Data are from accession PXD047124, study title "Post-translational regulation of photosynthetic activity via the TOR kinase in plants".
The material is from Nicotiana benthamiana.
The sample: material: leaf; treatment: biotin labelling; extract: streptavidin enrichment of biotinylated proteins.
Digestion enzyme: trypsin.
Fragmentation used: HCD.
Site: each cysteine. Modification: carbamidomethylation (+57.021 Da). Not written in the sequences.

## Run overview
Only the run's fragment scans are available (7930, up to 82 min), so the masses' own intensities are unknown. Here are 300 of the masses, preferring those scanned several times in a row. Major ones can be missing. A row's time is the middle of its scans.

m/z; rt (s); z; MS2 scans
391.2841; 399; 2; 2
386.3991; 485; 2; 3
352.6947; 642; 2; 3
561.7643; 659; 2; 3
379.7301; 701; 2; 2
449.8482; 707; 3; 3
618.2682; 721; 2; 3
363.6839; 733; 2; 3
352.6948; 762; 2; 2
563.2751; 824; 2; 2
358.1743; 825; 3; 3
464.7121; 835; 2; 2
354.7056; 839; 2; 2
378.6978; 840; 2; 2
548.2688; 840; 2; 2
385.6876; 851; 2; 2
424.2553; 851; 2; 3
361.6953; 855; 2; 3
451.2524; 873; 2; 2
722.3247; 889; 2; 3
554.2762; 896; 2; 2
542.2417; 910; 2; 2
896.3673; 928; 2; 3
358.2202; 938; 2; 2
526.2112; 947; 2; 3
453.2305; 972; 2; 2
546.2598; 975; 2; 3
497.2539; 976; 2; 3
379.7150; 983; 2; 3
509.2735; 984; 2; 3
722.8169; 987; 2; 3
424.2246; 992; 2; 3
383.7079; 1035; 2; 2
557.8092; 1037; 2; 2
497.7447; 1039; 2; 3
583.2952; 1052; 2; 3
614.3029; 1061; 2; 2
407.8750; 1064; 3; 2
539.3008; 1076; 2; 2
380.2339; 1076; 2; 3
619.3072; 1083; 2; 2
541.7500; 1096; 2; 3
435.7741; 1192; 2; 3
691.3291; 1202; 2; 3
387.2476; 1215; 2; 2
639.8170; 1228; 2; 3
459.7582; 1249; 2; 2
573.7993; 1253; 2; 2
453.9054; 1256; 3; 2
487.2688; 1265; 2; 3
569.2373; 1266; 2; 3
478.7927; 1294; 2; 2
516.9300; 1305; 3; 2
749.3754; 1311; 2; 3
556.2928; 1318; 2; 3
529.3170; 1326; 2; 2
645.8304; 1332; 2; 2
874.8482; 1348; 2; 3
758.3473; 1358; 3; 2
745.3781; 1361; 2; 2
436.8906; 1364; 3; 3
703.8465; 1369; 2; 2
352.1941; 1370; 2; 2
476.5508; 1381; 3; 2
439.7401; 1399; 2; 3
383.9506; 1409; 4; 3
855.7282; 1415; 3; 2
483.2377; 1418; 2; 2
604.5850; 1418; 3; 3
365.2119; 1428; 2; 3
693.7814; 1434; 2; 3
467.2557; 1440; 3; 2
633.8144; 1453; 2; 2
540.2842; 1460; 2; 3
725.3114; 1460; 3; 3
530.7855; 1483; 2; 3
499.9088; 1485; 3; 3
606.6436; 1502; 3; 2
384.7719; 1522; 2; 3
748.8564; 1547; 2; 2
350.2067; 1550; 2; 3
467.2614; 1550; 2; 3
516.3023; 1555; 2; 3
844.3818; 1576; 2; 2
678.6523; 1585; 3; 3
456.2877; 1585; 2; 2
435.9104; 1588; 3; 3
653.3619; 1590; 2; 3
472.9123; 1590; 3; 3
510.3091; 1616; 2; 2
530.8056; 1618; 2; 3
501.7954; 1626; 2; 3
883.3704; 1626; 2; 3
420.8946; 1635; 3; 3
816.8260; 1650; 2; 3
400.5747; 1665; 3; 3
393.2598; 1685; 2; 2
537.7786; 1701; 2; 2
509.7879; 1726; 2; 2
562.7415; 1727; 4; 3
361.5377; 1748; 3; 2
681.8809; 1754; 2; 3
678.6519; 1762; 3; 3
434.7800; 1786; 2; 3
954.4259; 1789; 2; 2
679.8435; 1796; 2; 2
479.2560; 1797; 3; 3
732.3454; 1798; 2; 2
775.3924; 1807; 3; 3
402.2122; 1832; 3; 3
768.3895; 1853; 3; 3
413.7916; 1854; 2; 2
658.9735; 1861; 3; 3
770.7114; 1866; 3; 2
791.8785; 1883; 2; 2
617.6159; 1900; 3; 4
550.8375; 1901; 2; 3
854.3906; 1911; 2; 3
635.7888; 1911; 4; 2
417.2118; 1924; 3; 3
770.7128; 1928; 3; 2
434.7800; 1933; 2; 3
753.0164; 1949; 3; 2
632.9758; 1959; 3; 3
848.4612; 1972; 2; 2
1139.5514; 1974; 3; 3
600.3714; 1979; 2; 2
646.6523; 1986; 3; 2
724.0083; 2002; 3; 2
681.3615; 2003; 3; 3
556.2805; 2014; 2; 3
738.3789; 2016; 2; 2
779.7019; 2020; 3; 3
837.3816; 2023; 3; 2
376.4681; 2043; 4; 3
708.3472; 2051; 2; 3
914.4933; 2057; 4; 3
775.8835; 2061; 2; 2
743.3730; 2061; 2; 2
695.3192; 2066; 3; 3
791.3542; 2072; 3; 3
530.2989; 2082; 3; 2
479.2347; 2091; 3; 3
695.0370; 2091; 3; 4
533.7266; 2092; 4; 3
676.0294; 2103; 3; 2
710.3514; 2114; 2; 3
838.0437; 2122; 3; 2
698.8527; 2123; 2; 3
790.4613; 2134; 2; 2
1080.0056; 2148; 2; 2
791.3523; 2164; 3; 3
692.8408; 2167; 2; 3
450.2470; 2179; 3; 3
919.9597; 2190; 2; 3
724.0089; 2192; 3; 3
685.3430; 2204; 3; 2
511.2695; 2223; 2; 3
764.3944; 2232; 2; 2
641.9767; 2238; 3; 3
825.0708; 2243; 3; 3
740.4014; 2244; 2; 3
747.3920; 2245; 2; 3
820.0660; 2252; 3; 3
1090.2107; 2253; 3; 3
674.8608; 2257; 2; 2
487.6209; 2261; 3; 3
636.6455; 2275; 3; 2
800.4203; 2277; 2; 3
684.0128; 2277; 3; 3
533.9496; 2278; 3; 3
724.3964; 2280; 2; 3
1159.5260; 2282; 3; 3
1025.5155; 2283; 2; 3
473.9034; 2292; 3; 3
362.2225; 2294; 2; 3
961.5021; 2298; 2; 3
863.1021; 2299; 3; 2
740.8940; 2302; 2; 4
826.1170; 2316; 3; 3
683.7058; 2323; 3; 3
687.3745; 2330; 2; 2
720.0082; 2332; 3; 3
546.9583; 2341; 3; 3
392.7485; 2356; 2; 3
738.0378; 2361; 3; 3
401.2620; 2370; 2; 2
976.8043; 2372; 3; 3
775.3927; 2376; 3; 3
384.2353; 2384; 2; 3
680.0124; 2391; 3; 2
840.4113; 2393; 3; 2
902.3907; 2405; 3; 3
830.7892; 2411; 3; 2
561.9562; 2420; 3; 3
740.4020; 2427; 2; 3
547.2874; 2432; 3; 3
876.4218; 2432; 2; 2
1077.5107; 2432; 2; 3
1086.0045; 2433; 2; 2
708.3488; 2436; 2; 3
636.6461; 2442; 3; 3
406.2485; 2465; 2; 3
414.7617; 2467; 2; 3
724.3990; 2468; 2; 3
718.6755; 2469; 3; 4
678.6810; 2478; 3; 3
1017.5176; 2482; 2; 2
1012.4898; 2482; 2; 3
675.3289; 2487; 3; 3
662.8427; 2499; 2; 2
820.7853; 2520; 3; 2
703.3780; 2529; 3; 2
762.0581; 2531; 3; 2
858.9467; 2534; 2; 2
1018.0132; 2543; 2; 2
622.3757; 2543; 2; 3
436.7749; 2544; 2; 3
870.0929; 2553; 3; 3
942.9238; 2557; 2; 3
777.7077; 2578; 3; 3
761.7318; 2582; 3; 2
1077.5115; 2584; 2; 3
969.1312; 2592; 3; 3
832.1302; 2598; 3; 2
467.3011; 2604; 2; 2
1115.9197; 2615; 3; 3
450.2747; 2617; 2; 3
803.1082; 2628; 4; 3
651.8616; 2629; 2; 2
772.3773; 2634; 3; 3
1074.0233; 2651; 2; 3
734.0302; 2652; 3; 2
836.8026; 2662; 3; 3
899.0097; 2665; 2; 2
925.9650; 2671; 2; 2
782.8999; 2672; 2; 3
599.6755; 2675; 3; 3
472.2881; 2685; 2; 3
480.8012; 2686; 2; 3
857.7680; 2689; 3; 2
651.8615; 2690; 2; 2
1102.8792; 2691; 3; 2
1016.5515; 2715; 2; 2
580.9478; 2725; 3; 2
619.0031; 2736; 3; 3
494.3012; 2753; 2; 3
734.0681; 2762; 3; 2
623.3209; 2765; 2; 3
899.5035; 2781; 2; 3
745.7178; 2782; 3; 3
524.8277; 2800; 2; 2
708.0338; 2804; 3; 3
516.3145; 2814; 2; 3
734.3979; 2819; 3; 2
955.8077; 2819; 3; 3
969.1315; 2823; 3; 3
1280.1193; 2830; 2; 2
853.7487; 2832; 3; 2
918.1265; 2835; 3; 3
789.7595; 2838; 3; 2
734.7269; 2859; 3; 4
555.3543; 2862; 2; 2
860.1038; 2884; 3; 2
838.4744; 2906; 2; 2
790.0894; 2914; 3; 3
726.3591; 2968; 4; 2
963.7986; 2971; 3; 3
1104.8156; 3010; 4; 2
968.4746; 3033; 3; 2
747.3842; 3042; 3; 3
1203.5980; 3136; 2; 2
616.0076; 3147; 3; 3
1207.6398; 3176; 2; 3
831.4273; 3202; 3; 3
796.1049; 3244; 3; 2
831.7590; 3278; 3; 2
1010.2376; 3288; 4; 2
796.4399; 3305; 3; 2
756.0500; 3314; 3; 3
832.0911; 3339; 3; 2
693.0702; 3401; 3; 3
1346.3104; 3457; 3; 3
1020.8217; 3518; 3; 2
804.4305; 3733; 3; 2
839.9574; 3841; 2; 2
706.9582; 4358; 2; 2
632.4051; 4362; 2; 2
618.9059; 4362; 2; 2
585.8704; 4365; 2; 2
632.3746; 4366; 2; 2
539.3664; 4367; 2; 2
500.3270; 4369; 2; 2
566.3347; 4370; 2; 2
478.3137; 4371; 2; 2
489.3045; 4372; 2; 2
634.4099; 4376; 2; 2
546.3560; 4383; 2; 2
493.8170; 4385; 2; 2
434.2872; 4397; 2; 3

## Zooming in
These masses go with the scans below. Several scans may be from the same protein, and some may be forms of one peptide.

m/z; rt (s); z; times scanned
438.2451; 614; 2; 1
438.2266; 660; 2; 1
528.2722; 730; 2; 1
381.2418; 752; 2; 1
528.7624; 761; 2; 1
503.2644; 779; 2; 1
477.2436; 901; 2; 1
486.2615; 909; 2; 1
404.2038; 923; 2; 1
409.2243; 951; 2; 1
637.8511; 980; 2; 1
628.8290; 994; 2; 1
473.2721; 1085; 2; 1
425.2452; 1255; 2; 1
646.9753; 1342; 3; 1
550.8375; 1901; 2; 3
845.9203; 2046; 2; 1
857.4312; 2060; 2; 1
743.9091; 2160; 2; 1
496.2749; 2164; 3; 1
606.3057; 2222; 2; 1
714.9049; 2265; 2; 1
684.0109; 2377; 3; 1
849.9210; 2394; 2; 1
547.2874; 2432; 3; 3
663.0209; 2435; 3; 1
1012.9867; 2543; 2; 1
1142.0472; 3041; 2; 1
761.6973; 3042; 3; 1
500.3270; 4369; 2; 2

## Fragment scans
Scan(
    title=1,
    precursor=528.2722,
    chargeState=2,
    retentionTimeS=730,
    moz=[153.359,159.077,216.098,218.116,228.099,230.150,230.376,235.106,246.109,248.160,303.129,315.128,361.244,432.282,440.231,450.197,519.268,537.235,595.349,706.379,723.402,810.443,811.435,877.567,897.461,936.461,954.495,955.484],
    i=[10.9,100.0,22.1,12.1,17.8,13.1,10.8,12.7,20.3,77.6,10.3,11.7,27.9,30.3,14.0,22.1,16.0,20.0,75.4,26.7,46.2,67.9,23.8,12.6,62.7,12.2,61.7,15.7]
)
Candidate: TGSSQYAITK [0.99]
Protein: Histone H1-like (LOC104247469, A0A1U7YSJ5, Nicotiana sylvestris)
Explained peaks:
248.160: y2
361.244: y3
432.282: y4
595.349: y5
723.402: y6
810.443: y7
897.461: y8
954.495: y9
159.077: b2
246.109: b3
230.150: y2-H2O
706.379: y6-NH3
440.231: y8-H2O²⁺
228.099: b3-H2O
315.128: b4-H2O
218.116: a3
519.268: precursor-H2O²⁺
216.098: int(SQ)
235.106: int(YA)
303.129: int(SSQ)
450.197: int(SQYA)

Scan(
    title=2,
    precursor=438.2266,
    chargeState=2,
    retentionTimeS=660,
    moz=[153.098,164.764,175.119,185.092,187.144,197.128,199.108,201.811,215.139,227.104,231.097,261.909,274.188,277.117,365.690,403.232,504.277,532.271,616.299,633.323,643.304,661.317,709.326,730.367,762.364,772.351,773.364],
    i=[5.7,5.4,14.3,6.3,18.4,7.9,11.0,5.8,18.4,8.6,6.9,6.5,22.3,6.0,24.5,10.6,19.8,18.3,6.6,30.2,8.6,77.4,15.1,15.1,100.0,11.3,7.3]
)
Candidate: ITEEEVR [0.99]
Protein: Respiratory burst oxidase homolog (NbrbohB, Q84KK7, Nicotiana benthamiana)
Explained peaks:
175.119: y1
274.188: y2
403.232: y3
532.271: y4
661.317: y5
762.364: y6
215.139: b2
643.304: y5-H2O
197.128: b2-H2O
187.144: a2
231.097: int(TE)

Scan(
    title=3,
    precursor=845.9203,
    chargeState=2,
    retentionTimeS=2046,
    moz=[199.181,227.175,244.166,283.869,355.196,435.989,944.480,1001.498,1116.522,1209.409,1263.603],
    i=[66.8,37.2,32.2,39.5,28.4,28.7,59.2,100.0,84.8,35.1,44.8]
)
Candidate: LLNSFDGPPTFEQ[+0.9840]PK [0.75] / none of these [0.25]
Protein: Ribulose bisphosphate carboxylase/oxygenase activase 1, chloroplastic (Q40460, Nicotiana tabacum) (or a close relative), if the peptide is right
Explained peaks:
244.166: y2
944.480: y8
1001.498: y9
1116.522: y10
1263.603: y11
227.175: b2
355.196: y3-H2O
199.181: a2

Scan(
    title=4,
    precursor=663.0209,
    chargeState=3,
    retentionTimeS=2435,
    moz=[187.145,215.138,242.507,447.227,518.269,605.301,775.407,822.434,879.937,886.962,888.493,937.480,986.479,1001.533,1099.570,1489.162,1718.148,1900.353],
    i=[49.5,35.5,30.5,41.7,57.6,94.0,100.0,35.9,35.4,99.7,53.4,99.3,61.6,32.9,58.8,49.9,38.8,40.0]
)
Candidate: ITEEEVREIIGLSASANR [0.99]
Protein: Respiratory burst oxidase homolog (NbrbohB, Q84KK7, Nicotiana benthamiana)
Explained peaks:
447.227: y4
518.269: y5
605.301: y6
775.407: y8
888.493: y9
822.434: y15²⁺
886.962: y16²⁺
937.480: y17²⁺
215.138: b2
986.479: b8
1099.570: b9
187.145: a2

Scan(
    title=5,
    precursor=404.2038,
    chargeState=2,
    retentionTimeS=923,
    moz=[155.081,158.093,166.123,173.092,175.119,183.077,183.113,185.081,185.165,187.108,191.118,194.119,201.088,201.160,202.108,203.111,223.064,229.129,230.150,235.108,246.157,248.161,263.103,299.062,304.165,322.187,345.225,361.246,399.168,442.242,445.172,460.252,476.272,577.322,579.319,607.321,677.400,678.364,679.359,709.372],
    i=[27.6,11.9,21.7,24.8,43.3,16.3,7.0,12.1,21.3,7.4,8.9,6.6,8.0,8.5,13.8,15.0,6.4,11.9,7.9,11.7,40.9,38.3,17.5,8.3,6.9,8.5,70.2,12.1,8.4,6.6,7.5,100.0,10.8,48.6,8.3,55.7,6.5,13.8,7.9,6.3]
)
Candidate: EAFDVAR [0.99]
Protein: TOM1-like protein 2 (LOC107817777, A0A1S4CDB0, Nicotiana tabacum)
Explained peaks:
175.119: y1
246.157: y2
345.225: y3
460.252: y4
607.321: y5
304.165: y5²⁺
678.364: y6
201.088: b2
158.093: y1-NH3
229.129: y2-NH3
442.242: y4-H2O
183.077: b2-H2O
445.172: b4-H2O
173.092: a2
235.108: int(FD-CO)
263.103: int(FD)

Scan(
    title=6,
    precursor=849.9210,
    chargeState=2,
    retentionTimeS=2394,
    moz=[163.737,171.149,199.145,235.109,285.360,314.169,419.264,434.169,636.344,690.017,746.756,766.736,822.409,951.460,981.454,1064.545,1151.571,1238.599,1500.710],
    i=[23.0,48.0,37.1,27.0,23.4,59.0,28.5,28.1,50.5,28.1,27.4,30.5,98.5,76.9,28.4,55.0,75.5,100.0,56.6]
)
Candidate: VVDFSSLEGEGSFGLR [0.99]
Protein: Uncharacterized protein LOC104220125 (LOC104220125, A0A1U7VMT1, Nicotiana sylvestris)
Explained peaks:
636.344: y6
822.409: y8
951.460: y9
1064.545: y10
1151.571: y11
1238.599: y12
1500.710: y14
199.145: b2
314.169: b3
171.149: a2
235.109: int(FS)

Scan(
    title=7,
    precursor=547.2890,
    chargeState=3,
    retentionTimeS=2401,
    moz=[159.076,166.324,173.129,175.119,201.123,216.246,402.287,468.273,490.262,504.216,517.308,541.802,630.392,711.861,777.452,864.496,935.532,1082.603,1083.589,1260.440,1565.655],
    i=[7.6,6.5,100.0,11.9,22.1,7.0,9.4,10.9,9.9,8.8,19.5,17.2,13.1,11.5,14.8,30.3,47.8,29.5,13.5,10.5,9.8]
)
Candidate: SLNNQFASFIDKVR at M+1 [0.90]
Protein: Keratin, type II cytoskeletal 1 (KRT1, P04264, Homo sapiens) (or a close relative), a common contaminant
Explained peaks:
175.119: y1
402.287: y3
517.308: y4
630.392: y5
777.452: y6
864.496: y7
935.532: y8
468.273: y8²⁺
1082.603: y9
541.802: y9²⁺
201.123: b2
173.129: a2
159.076: int(AS)
504.216: int(NNQF)

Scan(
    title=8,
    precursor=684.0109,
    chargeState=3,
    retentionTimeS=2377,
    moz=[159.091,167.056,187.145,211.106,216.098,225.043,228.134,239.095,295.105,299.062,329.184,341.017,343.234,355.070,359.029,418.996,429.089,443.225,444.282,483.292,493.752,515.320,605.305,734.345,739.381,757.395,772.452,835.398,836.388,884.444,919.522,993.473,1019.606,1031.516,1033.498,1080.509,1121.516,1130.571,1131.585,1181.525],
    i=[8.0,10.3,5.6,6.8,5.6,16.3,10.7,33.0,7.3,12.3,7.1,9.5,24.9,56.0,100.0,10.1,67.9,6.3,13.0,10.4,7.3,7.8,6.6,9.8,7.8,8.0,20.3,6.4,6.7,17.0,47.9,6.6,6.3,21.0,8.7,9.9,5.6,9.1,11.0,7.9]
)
Candidate: none found

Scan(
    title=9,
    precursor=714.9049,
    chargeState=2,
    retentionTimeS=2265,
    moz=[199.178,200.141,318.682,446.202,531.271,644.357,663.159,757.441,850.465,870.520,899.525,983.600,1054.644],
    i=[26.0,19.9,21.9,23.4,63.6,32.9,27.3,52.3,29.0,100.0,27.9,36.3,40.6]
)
Candidate: LNM[+15.9949]ALILLPVCR [0.50] / LNM[+15.9949]AIILLPVCR [0.50]
Protein: a variant or close relative of Respiratory burst oxidase homolog (NbrbohB, Q84KK7, Nicotiana benthamiana)
Explained peaks for the leading candidate:
531.271: y4
644.357: y5
757.441: y6
870.520: y7
983.600: y8
1054.644: y9
446.202: b4
200.141: a2

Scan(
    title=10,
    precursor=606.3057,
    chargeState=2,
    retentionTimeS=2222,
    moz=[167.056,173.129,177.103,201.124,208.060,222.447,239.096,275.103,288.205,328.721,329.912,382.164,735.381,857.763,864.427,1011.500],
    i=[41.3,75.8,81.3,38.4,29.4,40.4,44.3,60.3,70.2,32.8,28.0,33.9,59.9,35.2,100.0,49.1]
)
Candidate: SLFEQFGDIR [0.90]
Protein: Protein MEI2-like 2 isoform X1 (LOC104223401, A0A1U7WG04, Nicotiana sylvestris)
Explained peaks:
288.205: y2
735.381: y6
864.427: y7
1011.500: y8
201.124: b2
173.129: a2

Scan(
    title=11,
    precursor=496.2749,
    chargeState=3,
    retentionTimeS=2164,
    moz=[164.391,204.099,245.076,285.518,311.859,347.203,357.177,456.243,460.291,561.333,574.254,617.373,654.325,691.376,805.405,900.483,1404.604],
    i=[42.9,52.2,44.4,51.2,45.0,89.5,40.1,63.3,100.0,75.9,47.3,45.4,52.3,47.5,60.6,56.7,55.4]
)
Candidate: LENVLLDETLTAR [0.99]
Protein: non-specific serine/threonine protein kinase (LOC104244823, A0A1U7YIH3, Nicotiana sylvestris)
Explained peaks:
347.203: y3
460.291: y4
561.333: y5
805.405: y7
357.177: b3
456.243: b4
900.483: y8-H2O
245.076: int(DE)

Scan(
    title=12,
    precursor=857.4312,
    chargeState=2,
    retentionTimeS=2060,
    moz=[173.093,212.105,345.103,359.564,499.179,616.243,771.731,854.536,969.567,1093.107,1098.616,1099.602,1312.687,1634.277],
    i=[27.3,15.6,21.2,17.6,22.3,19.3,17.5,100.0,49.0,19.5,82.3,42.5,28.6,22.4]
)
Candidate: TAGGDDVEDPELALLAK [0.90]
Protein: Respiratory burst oxidase homolog (NbrbohB, Q84KK7, Nicotiana benthamiana)
Explained peaks:
854.536: y8
969.567: y9
1098.616: y10
1312.687: y12
173.093: b2
212.105: b3-H2O
499.179: b6-H2O
345.103: int(GGDD)

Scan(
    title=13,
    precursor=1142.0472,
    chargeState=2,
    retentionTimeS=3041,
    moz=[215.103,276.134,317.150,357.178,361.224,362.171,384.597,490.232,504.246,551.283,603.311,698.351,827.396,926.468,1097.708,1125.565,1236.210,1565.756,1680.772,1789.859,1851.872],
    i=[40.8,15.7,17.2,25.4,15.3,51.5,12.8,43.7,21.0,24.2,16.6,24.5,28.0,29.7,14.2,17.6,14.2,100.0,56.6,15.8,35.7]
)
Candidate: DVFAGIDPDLDAQVEFGAFQ[+0.9840]K [0.95]
Protein: Photosystem II CP47 reaction center protein (psbB, Q3C1K3, Nicotiana sylvestris)
Explained peaks:
551.283: y5
698.351: y6
827.396: y7
926.468: y8
1125.565: y10
1565.756: y14
1680.772: y15
215.103: b2
362.171: b3
490.232: b5
603.311: b6
1789.859: b17
276.134: int(FAG)
357.178: int(QVE)
504.246: int(QVEF)

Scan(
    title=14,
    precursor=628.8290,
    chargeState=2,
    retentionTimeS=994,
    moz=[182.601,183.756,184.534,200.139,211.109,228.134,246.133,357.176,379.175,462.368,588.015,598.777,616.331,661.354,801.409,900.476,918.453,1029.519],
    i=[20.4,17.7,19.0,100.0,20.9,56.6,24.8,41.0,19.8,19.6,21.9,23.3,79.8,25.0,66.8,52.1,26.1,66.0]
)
Candidate: NLEVGQPSGVEK [0.90]
Protein: Uncharacterized protein LOC104233545 isoform X1 (LOC104233545, A0A1U7XE76, Nicotiana sylvestris)
Explained peaks:
616.331: y6
801.409: y8
900.476: y9
1029.519: y10
228.134: b2
357.176: b3
211.109: b2-NH3
200.139: a2

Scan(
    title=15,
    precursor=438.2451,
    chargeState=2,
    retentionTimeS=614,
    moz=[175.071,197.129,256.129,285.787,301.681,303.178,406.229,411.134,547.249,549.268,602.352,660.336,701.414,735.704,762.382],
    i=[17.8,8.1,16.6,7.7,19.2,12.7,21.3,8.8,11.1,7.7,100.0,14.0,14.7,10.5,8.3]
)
Candidate: SSVPVSTAK [0.90]
Protein: Uncharacterized protein LOC104211536 (LOC104211536, A0A1U7UXK9, Nicotiana sylvestris)
Explained peaks:
406.229: y4
602.352: y6
301.681: y6²⁺
701.414: y7
175.071: b2
256.129: b3-H2O
197.129: int(VP)

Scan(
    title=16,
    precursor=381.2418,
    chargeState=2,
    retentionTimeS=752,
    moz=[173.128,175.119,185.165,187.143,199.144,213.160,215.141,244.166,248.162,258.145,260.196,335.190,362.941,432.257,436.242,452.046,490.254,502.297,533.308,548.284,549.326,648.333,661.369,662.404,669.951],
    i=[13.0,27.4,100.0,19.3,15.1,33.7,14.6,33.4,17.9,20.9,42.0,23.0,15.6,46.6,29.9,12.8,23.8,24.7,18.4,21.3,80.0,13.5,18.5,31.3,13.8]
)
Candidate: VLITSTK [0.99]
Protein: Membrane protein of ER body-like protein isoform X1 (LOC104242138, A0A1U7Y0K2, Nicotiana sylvestris)
Explained peaks:
248.162: y2
335.190: y3
436.242: y4
549.326: y5
662.404: y6
213.160: b2
185.165: a2
187.143: int(IT-CO)
215.141: int(IT)

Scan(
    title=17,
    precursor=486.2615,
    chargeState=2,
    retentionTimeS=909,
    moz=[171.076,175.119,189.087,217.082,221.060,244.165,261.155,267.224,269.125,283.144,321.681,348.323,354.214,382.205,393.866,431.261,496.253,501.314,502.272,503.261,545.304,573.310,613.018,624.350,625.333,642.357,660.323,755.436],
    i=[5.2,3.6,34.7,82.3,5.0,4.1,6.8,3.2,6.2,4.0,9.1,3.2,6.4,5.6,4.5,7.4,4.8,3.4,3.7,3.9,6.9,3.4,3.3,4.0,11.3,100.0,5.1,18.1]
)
Candidate: SEIPNGLNK [0.99]
Protein: non-specific serine/threonine protein kinase (LOC104244823, A0A1U7YIH3, Nicotiana sylvestris)
Explained peaks:
261.155: y2
431.261: y4
545.304: y5
642.357: y6
321.681: y6²⁺
755.436: y7
217.082: b2
625.333: y6-NH3
189.087: a2
269.125: int(PNG)
382.205: int(IPNG)
496.253: int(PNGLN)

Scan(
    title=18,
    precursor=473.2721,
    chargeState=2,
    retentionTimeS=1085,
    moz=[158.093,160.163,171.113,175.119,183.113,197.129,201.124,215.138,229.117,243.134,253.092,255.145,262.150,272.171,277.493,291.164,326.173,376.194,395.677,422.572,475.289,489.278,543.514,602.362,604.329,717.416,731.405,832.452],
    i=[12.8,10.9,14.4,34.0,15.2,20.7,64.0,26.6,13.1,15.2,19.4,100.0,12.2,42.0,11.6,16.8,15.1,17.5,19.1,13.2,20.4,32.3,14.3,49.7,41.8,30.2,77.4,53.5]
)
Candidate: LTEILNSR [0.99]
Protein: Uncharacterized protein LOC104233545 isoform X1 (LOC104233545, A0A1U7XE76, Nicotiana sylvestris)
Explained peaks:
175.119: y1
262.150: y2
376.194: y3
489.278: y4
602.362: y5
731.405: y6
832.452: y7
215.138: b2
158.093: y1-NH3
197.129: b2-H2O
326.173: b3-H2O
243.134: int(EI)

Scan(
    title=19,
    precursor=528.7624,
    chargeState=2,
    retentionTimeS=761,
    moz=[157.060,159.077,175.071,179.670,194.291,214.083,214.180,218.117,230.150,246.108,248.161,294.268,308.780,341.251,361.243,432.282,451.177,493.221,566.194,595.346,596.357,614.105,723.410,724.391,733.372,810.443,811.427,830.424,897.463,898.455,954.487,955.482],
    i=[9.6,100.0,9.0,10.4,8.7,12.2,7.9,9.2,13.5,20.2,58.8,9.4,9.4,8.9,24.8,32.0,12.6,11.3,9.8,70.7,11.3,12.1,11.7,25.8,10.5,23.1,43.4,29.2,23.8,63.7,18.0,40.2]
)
Relative to scan 1, this peptide measures about 0.98 Da heavier. Recurring here: scan 1's b2, b3, y2, y3, y4 and y5. Shifted by that mass: scan 1's y6 to 724.391, y7 to 811.427, y8 to 898.455, y9 to 955.482.
Candidate: TGSSQ[+0.9840]YAITK [0.98]
Protein: Histone H1-like (LOC104247469, A0A1U7YSJ5, Nicotiana sylvestris)
Explained peaks:
248.161: y2
361.243: y3
432.282: y4
595.346: y5
724.391: y6
811.427: y7
898.455: y8
955.482: y9
159.077: b2
246.108: b3
230.150: y2-H2O
218.117: a3
157.060: int(SS-H2O)
175.071: int(SS)

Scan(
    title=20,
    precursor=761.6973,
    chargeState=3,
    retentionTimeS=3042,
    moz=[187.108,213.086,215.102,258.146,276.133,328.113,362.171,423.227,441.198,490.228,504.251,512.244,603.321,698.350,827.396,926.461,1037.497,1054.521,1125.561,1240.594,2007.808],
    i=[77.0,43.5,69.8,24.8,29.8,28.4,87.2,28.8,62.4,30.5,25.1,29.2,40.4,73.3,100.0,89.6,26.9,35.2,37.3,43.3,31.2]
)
The same neutral mass as scan 13, at another charge and at about the same time. Shared peaks include that scan's b2, b3, b5, b6, y6, y7, y8 and y10.
Candidate: DVFAGIDPDLDAQVEFGAFQ[+0.9840]K [0.95]
Protein: Photosystem II CP47 reaction center protein (psbB, Q3C1K3, Nicotiana sylvestris)
Explained peaks:
423.227: y3
698.350: y6
827.396: y7
926.461: y8
1054.521: y9
1125.561: y10
1240.594: y11
215.102: b2
362.171: b3
490.228: b5
603.321: b6
258.146: y2-H2O
1037.497: y9-NH3
187.108: a2
213.086: int(DP)
276.133: int(FAG)
328.113: int(DPD)
441.198: int(IDPD)

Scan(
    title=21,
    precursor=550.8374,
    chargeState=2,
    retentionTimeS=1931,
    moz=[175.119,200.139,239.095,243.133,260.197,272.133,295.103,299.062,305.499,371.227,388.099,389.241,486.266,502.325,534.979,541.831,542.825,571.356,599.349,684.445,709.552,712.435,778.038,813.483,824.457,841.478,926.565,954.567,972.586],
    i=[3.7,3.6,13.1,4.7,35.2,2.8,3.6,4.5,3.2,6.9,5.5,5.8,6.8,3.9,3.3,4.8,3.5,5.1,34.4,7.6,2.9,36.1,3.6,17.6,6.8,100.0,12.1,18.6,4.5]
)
Candidate: GGGVIKSIEIK [0.40] / LSRELELLK [0.20] / none of these [0.40]
Protein: Pollen-specific leucine-rich repeat extensin-like protein 1 (LOC104246969, A0A1U7YGX6, Nicotiana sylvestris), if the peptide is right
Explained peaks for the leading candidate:
260.197: y2
389.241: y3
502.325: y4
599.349: b7
712.435: b8
841.478: b9
954.567: b10
371.227: y3-H2O
824.457: b9-NH3
571.356: a7
684.445: a8
813.483: a9
926.565: a10
541.831: precursor-H2O²⁺
243.133: int(IE)

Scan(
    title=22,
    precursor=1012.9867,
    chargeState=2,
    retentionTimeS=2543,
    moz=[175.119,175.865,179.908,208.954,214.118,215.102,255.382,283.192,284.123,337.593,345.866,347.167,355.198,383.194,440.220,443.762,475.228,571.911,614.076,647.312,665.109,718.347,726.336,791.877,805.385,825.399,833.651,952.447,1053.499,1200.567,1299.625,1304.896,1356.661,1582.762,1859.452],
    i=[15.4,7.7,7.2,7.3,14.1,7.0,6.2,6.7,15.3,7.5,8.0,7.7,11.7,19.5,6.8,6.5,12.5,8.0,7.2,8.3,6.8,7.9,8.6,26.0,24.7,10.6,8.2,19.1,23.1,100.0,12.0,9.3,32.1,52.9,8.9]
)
Candidate: VN[+0.9840]LDPEGVFTFSATAGAGDR [0.85] / VNLDPEGVFTFSATAGAGDR at M+1 [0.05]
Protein: Co-chaperone protein p23 (LOC104220652, A0A1U7VU22, Nicotiana sylvestris)
Explained peaks for the leading candidate:
175.119: y1
347.167: y3
475.228: y5
647.312: y7
718.347: y8
805.385: y9
952.447: y10
1053.499: y11
1200.567: y12
1299.625: y13
1356.661: y14
1582.762: y16
791.877: y16²⁺
215.102: b2
726.336: b7
825.399: b8
284.123: int(PEG)
383.194: int(PEGV)

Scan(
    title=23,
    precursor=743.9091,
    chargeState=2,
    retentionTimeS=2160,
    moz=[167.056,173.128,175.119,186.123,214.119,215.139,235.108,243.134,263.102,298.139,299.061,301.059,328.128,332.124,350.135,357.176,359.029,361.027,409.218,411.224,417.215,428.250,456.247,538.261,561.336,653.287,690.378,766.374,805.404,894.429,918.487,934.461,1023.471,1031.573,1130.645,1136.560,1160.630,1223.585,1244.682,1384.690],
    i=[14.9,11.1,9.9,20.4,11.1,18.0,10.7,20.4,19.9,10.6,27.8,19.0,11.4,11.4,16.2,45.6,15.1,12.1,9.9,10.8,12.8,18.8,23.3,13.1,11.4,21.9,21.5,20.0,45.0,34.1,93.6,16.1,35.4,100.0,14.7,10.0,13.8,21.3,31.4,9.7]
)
The same neutral mass as scan 11, in a different charge state and at about the same time. Recurring here: that scan's b3, b4, y5 and y7.
Candidate: LENVLLDETLTAR [0.99]
Protein: non-specific serine/threonine protein kinase (LOC104244823, A0A1U7YIH3, Nicotiana sylvestris)
Explained peaks:
175.119: y1
561.336: y5
690.378: y6
805.404: y7
918.487: y8
1031.573: y9
1130.645: y10
1244.682: y11
243.134: b2
357.176: b3
456.247: b4
215.139: a2
428.250: a4
186.123: int(NV-CO)
214.119: int(NV)

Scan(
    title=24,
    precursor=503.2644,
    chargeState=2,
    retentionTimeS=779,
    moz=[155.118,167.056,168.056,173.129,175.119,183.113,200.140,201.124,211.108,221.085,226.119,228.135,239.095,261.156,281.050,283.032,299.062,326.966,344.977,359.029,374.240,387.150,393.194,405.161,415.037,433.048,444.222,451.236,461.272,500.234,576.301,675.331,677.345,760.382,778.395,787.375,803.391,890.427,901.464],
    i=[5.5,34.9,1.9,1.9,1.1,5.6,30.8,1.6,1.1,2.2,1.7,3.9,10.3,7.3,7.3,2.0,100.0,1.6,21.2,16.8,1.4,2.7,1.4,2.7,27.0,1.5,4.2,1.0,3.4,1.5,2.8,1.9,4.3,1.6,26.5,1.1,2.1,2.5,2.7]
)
Candidate: NITTDSINK [0.99]
Protein: Respiratory burst oxidase homolog (NbrbohB, Q84KK7, Nicotiana benthamiana)
Explained peaks:
261.156: y2
374.240: y3
461.272: y4
576.301: y5
677.345: y6
778.395: y7
228.135: b2
760.382: y7-H2O
211.108: b2-NH3
200.140: a2
405.161: int(TTDS)

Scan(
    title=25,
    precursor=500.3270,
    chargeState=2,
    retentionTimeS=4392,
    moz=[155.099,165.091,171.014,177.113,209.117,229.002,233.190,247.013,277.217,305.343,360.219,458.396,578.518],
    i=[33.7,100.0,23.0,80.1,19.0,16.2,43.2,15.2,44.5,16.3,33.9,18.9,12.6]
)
Candidate: unknown

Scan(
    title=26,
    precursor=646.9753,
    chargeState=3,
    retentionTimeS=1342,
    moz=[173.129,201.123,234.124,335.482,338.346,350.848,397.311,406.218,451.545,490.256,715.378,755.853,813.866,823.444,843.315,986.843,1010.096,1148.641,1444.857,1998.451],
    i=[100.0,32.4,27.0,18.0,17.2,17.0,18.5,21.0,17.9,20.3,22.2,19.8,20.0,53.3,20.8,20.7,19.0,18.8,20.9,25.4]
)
Candidate: SIIDDNNTDQPHVSEVR [0.90]
Protein: Uncharacterized protein LOC104211536 (LOC104211536, A0A1U7UXK9, Nicotiana sylvestris)
Explained peaks:
490.256: y4
823.444: y7
755.853: y13²⁺
201.123: b2
173.129: a2

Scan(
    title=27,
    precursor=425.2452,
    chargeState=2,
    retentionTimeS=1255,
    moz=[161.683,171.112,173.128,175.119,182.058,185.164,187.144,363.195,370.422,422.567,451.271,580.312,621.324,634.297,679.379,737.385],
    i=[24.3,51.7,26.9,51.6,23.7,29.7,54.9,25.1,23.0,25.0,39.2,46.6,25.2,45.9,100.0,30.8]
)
Candidate: AVVEYLR [0.95]
Protein: Uncharacterized protein LOC104225093 (LOC104225093, A0A1U7WD41, Nicotiana sylvestris)
Explained peaks:
175.119: y1
451.271: y3
580.312: y4
679.379: y5
171.112: b2

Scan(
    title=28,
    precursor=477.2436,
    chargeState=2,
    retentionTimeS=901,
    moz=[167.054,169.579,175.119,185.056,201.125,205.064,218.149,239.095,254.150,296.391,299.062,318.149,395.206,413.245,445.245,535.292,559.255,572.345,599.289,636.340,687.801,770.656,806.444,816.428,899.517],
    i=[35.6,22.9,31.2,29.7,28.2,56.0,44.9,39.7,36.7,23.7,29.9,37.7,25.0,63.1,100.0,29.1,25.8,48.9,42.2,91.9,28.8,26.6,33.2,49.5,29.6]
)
Candidate: M[+15.9949]GITM[+15.9949]GIAK [0.99]
Protein: non-specific serine/threonine protein kinase (LOC104244823, A0A1U7YIH3, Nicotiana sylvestris)
Explained peaks:
218.149: y2
535.292: y5
636.340: y6
806.444: y8
205.064: b2
318.149: b3
201.125: y2-NH3
572.345: y6-CH4SO
254.150: b3-CH4SO
559.255: b6-CH4SO
445.245: precursor-CH4SO²⁺

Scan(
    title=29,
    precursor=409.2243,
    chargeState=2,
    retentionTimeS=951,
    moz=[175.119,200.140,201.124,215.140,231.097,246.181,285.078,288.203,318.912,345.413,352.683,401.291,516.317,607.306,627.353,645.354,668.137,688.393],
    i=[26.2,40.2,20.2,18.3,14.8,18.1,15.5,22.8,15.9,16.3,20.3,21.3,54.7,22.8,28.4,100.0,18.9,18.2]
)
Candidate: ATEDLLR [0.90] / ATEDILR [0.05]
Protein: Uncharacterized protein LOC104220125 (LOC104220125, A0A1U7VMT1, Nicotiana sylvestris)
Explained peaks for the leading candidate:
175.119: y1
288.203: y2
401.291: y3
516.317: y4
645.354: y5
627.353: y5-H2O
231.097: int(TE)

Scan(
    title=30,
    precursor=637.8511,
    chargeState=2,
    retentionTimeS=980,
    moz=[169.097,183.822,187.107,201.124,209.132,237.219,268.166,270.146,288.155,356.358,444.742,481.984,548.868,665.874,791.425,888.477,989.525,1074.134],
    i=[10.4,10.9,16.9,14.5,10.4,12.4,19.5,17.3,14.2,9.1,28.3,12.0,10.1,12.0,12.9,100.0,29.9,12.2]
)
Candidate: VSVTPANSTLSAK [0.90]
Protein: Uncharacterized protein LOC104225093 (LOC104225093, A0A1U7WD41, Nicotiana sylvestris)
Explained peaks:
791.425: y8
888.477: y9
444.742: y9²⁺
989.525: y10
187.107: b2
201.124: y2-NH3
288.155: y3-NH3
169.097: b2-H2O
268.166: b3-H2O
270.146: int(TPA)

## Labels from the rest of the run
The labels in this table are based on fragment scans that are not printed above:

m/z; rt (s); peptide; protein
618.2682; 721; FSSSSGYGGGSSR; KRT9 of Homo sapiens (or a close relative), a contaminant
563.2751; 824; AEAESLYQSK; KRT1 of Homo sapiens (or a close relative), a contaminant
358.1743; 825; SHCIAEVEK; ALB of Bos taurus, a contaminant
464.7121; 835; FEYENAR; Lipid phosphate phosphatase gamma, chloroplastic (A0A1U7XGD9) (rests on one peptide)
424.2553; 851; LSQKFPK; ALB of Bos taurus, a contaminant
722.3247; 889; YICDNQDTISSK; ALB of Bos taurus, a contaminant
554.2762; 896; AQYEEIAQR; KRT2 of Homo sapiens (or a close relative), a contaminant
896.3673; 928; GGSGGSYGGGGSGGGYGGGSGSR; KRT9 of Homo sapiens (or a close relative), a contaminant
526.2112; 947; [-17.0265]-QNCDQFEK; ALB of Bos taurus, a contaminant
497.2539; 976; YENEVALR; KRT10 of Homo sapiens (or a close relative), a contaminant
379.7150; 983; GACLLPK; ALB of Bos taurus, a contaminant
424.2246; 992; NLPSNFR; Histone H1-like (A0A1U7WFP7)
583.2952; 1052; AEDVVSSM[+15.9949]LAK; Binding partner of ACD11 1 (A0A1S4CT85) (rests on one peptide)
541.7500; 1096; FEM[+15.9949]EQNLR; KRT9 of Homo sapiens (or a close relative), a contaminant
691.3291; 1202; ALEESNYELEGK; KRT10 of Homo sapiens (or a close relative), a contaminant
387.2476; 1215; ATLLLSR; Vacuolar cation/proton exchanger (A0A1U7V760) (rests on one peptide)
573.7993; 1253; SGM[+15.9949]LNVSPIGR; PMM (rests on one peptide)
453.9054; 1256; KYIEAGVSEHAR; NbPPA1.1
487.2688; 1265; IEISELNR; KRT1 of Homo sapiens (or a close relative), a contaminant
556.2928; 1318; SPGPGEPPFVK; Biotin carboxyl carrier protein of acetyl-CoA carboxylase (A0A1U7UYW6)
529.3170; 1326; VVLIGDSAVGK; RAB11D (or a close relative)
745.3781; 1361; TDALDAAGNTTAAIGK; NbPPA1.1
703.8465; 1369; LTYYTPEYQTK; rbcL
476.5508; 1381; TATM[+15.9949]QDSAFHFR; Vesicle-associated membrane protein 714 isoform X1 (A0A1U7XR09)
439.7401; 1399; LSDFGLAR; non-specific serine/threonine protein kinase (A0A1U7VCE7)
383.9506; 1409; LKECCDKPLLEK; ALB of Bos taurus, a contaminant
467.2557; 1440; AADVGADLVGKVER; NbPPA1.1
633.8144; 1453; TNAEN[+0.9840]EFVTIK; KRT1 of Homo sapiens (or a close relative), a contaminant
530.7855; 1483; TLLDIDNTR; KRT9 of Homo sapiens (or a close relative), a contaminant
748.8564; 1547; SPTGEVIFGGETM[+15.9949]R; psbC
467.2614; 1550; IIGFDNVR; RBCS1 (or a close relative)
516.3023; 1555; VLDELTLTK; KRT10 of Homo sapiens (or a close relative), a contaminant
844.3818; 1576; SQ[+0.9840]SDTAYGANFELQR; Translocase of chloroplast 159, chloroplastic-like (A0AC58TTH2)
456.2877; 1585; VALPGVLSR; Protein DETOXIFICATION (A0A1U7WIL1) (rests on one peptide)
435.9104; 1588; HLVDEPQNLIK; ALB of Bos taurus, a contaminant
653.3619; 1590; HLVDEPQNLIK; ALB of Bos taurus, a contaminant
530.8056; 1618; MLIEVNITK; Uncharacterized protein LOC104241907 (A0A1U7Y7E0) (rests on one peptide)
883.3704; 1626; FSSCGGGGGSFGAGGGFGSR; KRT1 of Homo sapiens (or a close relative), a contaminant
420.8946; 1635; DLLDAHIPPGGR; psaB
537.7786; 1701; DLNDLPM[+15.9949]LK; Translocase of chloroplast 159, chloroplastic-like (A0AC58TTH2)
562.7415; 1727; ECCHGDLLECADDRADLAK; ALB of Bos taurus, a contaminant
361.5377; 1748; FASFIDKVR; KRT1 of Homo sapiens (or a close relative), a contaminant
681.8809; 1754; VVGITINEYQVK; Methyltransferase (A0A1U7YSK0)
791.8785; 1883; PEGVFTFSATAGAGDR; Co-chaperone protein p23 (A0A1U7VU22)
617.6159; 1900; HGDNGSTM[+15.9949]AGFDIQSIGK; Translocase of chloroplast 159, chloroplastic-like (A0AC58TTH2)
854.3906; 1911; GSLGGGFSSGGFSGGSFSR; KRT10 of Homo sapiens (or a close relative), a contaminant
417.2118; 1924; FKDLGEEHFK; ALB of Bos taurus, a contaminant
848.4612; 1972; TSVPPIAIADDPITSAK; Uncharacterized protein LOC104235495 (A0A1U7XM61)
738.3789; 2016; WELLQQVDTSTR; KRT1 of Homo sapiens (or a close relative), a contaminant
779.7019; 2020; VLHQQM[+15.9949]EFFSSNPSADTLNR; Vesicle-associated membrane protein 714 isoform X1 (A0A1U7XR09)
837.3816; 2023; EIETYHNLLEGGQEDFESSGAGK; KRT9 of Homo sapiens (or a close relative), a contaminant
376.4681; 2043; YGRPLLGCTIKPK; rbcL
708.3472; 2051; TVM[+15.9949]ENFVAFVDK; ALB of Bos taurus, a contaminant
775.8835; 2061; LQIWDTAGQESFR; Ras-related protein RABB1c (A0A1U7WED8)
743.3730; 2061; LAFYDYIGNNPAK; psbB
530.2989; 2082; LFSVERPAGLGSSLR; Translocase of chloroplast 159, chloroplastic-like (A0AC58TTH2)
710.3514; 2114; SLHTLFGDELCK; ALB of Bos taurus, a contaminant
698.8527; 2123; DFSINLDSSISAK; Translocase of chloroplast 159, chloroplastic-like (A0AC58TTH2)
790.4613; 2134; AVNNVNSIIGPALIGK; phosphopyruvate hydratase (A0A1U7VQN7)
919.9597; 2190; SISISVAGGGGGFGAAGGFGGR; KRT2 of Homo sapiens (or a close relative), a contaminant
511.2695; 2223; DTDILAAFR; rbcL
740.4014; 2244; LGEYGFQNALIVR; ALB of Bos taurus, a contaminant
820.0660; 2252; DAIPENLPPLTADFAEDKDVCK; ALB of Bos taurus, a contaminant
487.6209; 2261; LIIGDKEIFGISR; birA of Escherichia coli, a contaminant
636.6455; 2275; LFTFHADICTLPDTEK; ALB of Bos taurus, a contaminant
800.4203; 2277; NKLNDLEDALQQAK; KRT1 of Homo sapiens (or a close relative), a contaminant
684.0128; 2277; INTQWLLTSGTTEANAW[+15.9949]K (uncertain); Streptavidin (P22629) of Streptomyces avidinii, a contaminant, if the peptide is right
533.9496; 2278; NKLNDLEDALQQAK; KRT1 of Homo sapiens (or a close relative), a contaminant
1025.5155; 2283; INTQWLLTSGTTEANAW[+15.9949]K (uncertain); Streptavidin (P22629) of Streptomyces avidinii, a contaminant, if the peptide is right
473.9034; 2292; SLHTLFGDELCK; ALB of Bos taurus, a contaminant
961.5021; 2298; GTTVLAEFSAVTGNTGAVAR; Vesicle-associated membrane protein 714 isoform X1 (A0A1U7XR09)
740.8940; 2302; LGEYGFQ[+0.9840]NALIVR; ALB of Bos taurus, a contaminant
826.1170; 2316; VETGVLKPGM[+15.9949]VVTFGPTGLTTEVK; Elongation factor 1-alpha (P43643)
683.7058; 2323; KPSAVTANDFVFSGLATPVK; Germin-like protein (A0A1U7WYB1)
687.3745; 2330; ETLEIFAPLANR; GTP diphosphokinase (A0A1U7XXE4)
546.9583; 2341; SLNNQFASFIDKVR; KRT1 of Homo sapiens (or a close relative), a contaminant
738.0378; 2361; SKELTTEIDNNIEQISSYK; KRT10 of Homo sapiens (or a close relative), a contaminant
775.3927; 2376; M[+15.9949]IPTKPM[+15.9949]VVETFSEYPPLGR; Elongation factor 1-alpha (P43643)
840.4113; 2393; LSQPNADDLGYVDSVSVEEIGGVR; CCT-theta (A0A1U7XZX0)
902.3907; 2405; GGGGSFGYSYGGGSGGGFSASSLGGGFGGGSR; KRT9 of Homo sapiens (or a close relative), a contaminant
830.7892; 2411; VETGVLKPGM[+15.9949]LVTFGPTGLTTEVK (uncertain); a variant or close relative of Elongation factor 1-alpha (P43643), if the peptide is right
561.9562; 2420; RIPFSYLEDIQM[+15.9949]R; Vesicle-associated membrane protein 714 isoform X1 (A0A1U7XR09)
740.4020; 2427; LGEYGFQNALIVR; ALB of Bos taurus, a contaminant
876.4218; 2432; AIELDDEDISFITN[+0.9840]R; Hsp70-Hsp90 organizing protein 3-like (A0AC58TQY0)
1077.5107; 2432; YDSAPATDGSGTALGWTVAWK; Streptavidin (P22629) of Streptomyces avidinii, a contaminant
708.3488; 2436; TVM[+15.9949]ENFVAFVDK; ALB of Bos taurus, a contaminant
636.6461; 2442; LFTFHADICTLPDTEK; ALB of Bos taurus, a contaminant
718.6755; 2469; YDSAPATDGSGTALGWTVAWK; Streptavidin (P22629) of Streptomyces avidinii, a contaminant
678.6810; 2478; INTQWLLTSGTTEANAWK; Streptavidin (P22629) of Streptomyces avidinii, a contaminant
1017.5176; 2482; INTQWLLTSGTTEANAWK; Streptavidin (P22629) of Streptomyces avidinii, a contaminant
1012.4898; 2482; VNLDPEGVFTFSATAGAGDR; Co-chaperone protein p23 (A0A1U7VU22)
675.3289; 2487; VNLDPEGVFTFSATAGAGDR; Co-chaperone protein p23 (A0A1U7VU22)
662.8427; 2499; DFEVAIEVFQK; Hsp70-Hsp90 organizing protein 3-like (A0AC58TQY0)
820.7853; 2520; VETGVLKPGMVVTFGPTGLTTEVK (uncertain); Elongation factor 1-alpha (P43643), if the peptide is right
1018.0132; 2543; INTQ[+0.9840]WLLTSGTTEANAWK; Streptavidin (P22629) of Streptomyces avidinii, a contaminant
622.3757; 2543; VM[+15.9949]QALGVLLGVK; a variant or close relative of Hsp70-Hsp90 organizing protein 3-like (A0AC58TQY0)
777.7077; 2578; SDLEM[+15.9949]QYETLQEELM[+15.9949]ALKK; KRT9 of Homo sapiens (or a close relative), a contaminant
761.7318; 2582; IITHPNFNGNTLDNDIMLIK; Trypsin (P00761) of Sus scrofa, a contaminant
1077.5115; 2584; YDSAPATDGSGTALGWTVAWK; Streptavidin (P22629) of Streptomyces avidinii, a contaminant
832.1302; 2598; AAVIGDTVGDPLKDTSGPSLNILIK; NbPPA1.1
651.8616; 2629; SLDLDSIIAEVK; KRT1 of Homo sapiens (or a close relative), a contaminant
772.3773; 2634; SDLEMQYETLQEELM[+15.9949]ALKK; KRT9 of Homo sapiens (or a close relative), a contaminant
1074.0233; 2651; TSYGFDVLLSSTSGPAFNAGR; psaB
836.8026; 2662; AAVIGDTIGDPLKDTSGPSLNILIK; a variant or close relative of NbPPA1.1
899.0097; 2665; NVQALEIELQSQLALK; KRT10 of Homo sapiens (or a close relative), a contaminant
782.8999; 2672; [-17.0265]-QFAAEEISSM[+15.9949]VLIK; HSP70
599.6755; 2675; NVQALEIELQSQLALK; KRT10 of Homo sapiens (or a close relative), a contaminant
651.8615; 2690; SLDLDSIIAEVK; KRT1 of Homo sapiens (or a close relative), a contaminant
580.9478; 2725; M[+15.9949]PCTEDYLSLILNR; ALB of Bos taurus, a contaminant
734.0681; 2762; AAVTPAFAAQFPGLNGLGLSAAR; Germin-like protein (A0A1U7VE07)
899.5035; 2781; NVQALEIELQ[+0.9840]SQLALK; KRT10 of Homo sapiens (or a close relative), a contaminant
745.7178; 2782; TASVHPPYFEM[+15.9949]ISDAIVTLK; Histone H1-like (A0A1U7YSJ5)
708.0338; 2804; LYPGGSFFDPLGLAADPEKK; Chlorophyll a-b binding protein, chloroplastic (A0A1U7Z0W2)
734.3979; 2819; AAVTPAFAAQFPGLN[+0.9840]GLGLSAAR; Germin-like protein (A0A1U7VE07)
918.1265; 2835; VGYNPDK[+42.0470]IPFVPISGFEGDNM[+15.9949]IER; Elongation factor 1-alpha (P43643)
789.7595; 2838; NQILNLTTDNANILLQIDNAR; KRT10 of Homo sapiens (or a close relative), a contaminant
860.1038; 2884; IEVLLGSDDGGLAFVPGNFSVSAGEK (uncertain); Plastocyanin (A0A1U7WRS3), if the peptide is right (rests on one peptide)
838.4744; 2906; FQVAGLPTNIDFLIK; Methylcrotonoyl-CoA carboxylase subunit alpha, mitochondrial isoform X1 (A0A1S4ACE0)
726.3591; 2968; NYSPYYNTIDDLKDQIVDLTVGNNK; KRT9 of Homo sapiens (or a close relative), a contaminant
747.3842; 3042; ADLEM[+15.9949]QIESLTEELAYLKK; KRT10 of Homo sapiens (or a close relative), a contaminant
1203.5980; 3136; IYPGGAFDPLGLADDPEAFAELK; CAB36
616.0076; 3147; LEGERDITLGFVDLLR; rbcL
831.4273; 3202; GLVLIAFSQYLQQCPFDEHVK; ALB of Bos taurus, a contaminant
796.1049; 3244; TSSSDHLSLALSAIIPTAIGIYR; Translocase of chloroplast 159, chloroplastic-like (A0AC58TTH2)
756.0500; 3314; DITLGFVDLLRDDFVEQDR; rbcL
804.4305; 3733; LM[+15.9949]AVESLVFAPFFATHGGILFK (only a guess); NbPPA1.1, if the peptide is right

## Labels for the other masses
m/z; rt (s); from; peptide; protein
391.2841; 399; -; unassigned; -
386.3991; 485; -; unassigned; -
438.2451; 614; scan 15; SSVPVSTAK; Uncharacterized protein LOC104211536 (A0A1U7UXK9)
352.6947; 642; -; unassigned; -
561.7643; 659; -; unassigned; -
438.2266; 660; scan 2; ITEEEVR; NbrbohB
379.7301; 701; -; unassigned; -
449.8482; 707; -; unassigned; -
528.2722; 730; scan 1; TGSSQYAITK; Histone H1-like (A0A1U7YSJ5)
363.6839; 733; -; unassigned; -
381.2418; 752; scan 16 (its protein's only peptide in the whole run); VLITSTK; Membrane protein of ER body-like protein isoform X1 (A0A1U7Y0K2) (rests on one peptide)
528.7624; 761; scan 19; TGSSQ[+0.9840]YAITK; Histone H1-like (A0A1U7YSJ5)
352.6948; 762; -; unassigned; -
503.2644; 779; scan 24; NITTDSINK; NbrbohB
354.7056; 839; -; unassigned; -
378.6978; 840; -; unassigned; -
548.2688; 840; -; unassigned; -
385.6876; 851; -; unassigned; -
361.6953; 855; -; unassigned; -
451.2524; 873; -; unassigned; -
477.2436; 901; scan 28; M[+15.9949]GITM[+15.9949]GIAK; non-specific serine/threonine protein kinase (A0A1U7YIH3)
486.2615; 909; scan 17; SEIPNGLNK; non-specific serine/threonine protein kinase (A0A1U7YIH3)
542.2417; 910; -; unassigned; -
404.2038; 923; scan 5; EAFDVAR; TOM1-like protein 2 (A0A1S4CDB0)
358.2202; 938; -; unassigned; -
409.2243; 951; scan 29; ATEDLLR; Uncharacterized protein LOC104220125 (A0A1U7VMT1)
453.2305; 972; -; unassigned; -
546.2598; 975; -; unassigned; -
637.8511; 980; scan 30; VSVTPANSTLSAK; Uncharacterized protein LOC104225093 (A0A1U7WD41)
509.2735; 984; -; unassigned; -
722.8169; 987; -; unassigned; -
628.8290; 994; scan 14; NLEVGQPSGVEK; Uncharacterized protein LOC104233545 isoform X1 (A0A1U7XE76)
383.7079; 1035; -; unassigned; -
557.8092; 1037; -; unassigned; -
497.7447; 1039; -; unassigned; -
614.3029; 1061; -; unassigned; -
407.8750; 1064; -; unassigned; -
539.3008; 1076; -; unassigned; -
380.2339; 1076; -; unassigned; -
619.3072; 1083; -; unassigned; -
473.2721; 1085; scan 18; LTEILNSR; Uncharacterized protein LOC104233545 isoform X1 (A0A1U7XE76)
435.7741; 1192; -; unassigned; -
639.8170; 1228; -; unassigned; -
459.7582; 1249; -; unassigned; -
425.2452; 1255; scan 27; AVVEYLR; Uncharacterized protein LOC104225093 (A0A1U7WD41)
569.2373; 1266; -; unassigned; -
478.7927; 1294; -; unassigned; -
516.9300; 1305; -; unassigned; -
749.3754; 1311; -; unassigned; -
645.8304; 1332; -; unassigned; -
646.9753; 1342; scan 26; SIIDDNNTDQPHVSEVR; Uncharacterized protein LOC104211536 (A0A1U7UXK9)
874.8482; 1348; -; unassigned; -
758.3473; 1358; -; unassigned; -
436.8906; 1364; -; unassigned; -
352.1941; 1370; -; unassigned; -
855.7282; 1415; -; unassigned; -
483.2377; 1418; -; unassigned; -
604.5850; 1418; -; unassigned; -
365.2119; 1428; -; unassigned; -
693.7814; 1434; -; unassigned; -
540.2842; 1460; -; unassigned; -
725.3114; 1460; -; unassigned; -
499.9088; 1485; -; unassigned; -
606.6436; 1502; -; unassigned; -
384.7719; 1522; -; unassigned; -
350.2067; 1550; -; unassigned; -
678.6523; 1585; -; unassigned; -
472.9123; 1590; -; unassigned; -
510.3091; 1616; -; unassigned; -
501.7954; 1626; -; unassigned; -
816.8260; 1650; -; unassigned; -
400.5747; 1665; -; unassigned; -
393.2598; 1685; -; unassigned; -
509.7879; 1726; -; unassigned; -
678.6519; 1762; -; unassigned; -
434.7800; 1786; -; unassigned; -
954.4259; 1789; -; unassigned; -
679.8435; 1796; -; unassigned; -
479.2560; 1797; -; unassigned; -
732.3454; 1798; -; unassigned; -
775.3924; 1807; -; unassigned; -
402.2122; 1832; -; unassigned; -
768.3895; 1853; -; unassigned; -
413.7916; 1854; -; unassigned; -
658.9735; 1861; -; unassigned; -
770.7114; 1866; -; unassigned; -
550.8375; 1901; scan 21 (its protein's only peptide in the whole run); GGGVIKSIEIK (only a guess); Pollen-specific leucine-rich repeat extensin-like protein 1 (A0A1U7YGX6), if the peptide is right (rests on one peptide)
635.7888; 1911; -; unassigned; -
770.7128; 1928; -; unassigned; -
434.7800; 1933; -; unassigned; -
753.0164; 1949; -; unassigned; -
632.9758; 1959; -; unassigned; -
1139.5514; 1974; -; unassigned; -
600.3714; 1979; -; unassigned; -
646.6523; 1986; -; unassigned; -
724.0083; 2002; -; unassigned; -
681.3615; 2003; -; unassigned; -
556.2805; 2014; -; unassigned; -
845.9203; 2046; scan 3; LLNSFDGPPTFEQ[+0.9840]PK (uncertain); Ribulose bisphosphate carboxylase/oxygenase activase 1, chloroplastic (Q40460) (or a close relative), if the peptide is right
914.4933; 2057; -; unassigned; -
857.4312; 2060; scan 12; TAGGDDVEDPELALLAK; NbrbohB
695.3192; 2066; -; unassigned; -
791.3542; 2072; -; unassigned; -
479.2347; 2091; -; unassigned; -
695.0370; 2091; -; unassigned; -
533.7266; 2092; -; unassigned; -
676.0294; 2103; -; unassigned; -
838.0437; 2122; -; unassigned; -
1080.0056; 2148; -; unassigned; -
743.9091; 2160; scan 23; LENVLLDETLTAR; non-specific serine/threonine protein kinase (A0A1U7YIH3)
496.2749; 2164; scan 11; LENVLLDETLTAR; non-specific serine/threonine protein kinase (A0A1U7YIH3)
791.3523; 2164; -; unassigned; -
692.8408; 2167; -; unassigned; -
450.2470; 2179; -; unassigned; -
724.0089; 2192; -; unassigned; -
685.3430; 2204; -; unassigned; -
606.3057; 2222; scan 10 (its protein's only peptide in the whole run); SLFEQFGDIR; Protein MEI2-like 2 isoform X1 (A0A1U7WG04) (rests on one peptide)
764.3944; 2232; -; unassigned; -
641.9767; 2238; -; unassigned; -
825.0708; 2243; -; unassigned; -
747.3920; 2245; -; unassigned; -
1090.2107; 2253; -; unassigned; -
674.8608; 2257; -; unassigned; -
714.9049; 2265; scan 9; LNM[+15.9949]ALILLPVCR (I or L uncertain); a variant or close relative of NbrbohB
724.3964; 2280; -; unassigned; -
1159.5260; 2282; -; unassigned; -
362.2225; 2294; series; probably a PEG-type polymer or detergent, in a series 44.026 Da apart in neutral mass; -
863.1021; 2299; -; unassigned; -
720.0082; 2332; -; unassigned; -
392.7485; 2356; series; probably a PEG-type polymer or detergent, in a series 44.026 Da apart in neutral mass; -
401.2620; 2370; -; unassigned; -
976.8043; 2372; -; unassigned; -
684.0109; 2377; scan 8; unassigned; -
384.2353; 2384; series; probably a PEG-type polymer or detergent, in a series 44.026 Da apart in neutral mass; -
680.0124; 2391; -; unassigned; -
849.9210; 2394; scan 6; VVDFSSLEGEGSFGLR; Uncharacterized protein LOC104220125 (A0A1U7VMT1)
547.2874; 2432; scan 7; SLNNQFASFIDKVR at M+1; KRT1 of Homo sapiens (or a close relative), a contaminant
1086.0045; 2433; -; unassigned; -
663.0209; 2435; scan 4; ITEEEVREIIGLSASANR; NbrbohB
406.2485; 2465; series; probably a PEG-type polymer or detergent, in a series 44.026 Da apart in neutral mass; -
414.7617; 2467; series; probably a PEG-type polymer or detergent, in a series 44.026 Da apart in neutral mass; -
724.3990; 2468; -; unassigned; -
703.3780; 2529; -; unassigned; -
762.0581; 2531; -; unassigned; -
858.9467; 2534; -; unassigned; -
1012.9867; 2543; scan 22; VN[+0.9840]LDPEGVFTFSATAGAGDR; Co-chaperone protein p23 (A0A1U7VU22)
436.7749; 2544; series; probably a PEG-type polymer or detergent, in a series 44.026 Da apart in neutral mass; -
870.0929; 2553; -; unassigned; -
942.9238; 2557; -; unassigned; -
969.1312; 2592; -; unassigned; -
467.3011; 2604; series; probably a PEG-type polymer or detergent, in a series 44.026 Da apart in neutral mass; -
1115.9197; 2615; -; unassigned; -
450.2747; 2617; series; probably a PEG-type polymer or detergent, in a series 44.026 Da apart in neutral mass; -
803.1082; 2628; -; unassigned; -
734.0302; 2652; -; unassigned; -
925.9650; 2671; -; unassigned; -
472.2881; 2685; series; probably a PEG-type polymer or detergent, in a series 44.026 Da apart in neutral mass; -
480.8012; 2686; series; probably a PEG-type polymer or detergent, in a series 44.026 Da apart in neutral mass; -
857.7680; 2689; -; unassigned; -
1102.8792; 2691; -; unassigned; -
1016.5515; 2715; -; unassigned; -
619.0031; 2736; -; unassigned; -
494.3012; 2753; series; probably a PEG-type polymer or detergent, in a series 44.026 Da apart in neutral mass; -
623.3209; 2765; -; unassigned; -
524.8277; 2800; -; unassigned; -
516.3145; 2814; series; probably a PEG-type polymer or detergent, in a series 44.026 Da apart in neutral mass; -
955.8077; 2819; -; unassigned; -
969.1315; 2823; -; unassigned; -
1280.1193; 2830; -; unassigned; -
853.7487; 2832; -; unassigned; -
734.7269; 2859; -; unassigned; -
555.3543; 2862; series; probably a PEG-type polymer or detergent, in a series 44.026 Da apart in neutral mass; -
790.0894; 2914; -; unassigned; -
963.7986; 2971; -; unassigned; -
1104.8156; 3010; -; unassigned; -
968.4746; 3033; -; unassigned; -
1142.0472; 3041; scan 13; DVFAGIDPDLDAQVEFGAFQ[+0.9840]K; psbB
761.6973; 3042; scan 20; DVFAGIDPDLDAQVEFGAFQ[+0.9840]K; psbB
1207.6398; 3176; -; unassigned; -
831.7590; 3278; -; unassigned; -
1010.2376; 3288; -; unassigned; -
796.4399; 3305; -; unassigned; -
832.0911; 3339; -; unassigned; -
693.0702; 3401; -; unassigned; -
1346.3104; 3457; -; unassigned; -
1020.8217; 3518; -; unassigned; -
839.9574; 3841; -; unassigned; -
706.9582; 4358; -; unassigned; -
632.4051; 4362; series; probably a PEG-type polymer or detergent, in a series 44.026 Da apart in neutral mass; -
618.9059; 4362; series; probably a PEG-type polymer or detergent, in a series 44.026 Da apart in neutral mass; -
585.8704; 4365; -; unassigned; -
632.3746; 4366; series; probably a PEG-type polymer or detergent, in a series 44.026 Da apart in neutral mass; -
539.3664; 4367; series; probably a PEG-type polymer or detergent, in a series 44.026 Da apart in neutral mass; -
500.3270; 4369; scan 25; probably a PEG-type polymer or detergent, in a series 44.026 Da apart in neutral mass; -
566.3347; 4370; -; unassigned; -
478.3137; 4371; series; probably a PEG-type polymer or detergent, in a series 44.026 Da apart in neutral mass; -
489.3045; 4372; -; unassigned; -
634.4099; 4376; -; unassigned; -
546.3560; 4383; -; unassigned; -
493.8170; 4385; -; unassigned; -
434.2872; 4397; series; probably a PEG-type polymer or detergent, in a series 44.026 Da apart in neutral mass; -

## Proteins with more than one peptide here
- Scans 2, 4, 9, 12 and 24: 5 peptides of Respiratory burst oxidase homolog (NbrbohB, Q84KK7, Nicotiana benthamiana) or of its close relatives.
- Scans 6 and 29: 2 peptides of Uncharacterized protein LOC104220125 (LOC104220125, A0A1U7VMT1, Nicotiana sylvestris). These scans cover residues 144-159 and 293-299 of its 534 residues.
- Scans 11, 17, 23 and 28: 3 peptides of non-specific serine/threonine protein kinase (LOC104244823, A0A1U7YIH3, Nicotiana sylvestris). These scans cover residues 224-232, 553-561 and 578-590 of its 743 residues.
- Scans 14 and 18: 2 peptides of Uncharacterized protein LOC104233545 isoform X1 (LOC104233545, A0A1U7XE76, Nicotiana sylvestris). These scans cover residues 176-183 and 463-474 of its 812 residues.
- Scans 15 and 26: 2 peptides of Uncharacterized protein LOC104211536 (LOC104211536, A0A1U7UXK9, Nicotiana sylvestris). These scans cover residues 115-123 and 153-169 of its 453 residues.
- Scans 27 and 30: 2 peptides of Uncharacterized protein LOC104225093 (LOC104225093, A0A1U7WD41, Nicotiana sylvestris). These scans cover residues 123-129 and 498-510 of its 569 residues.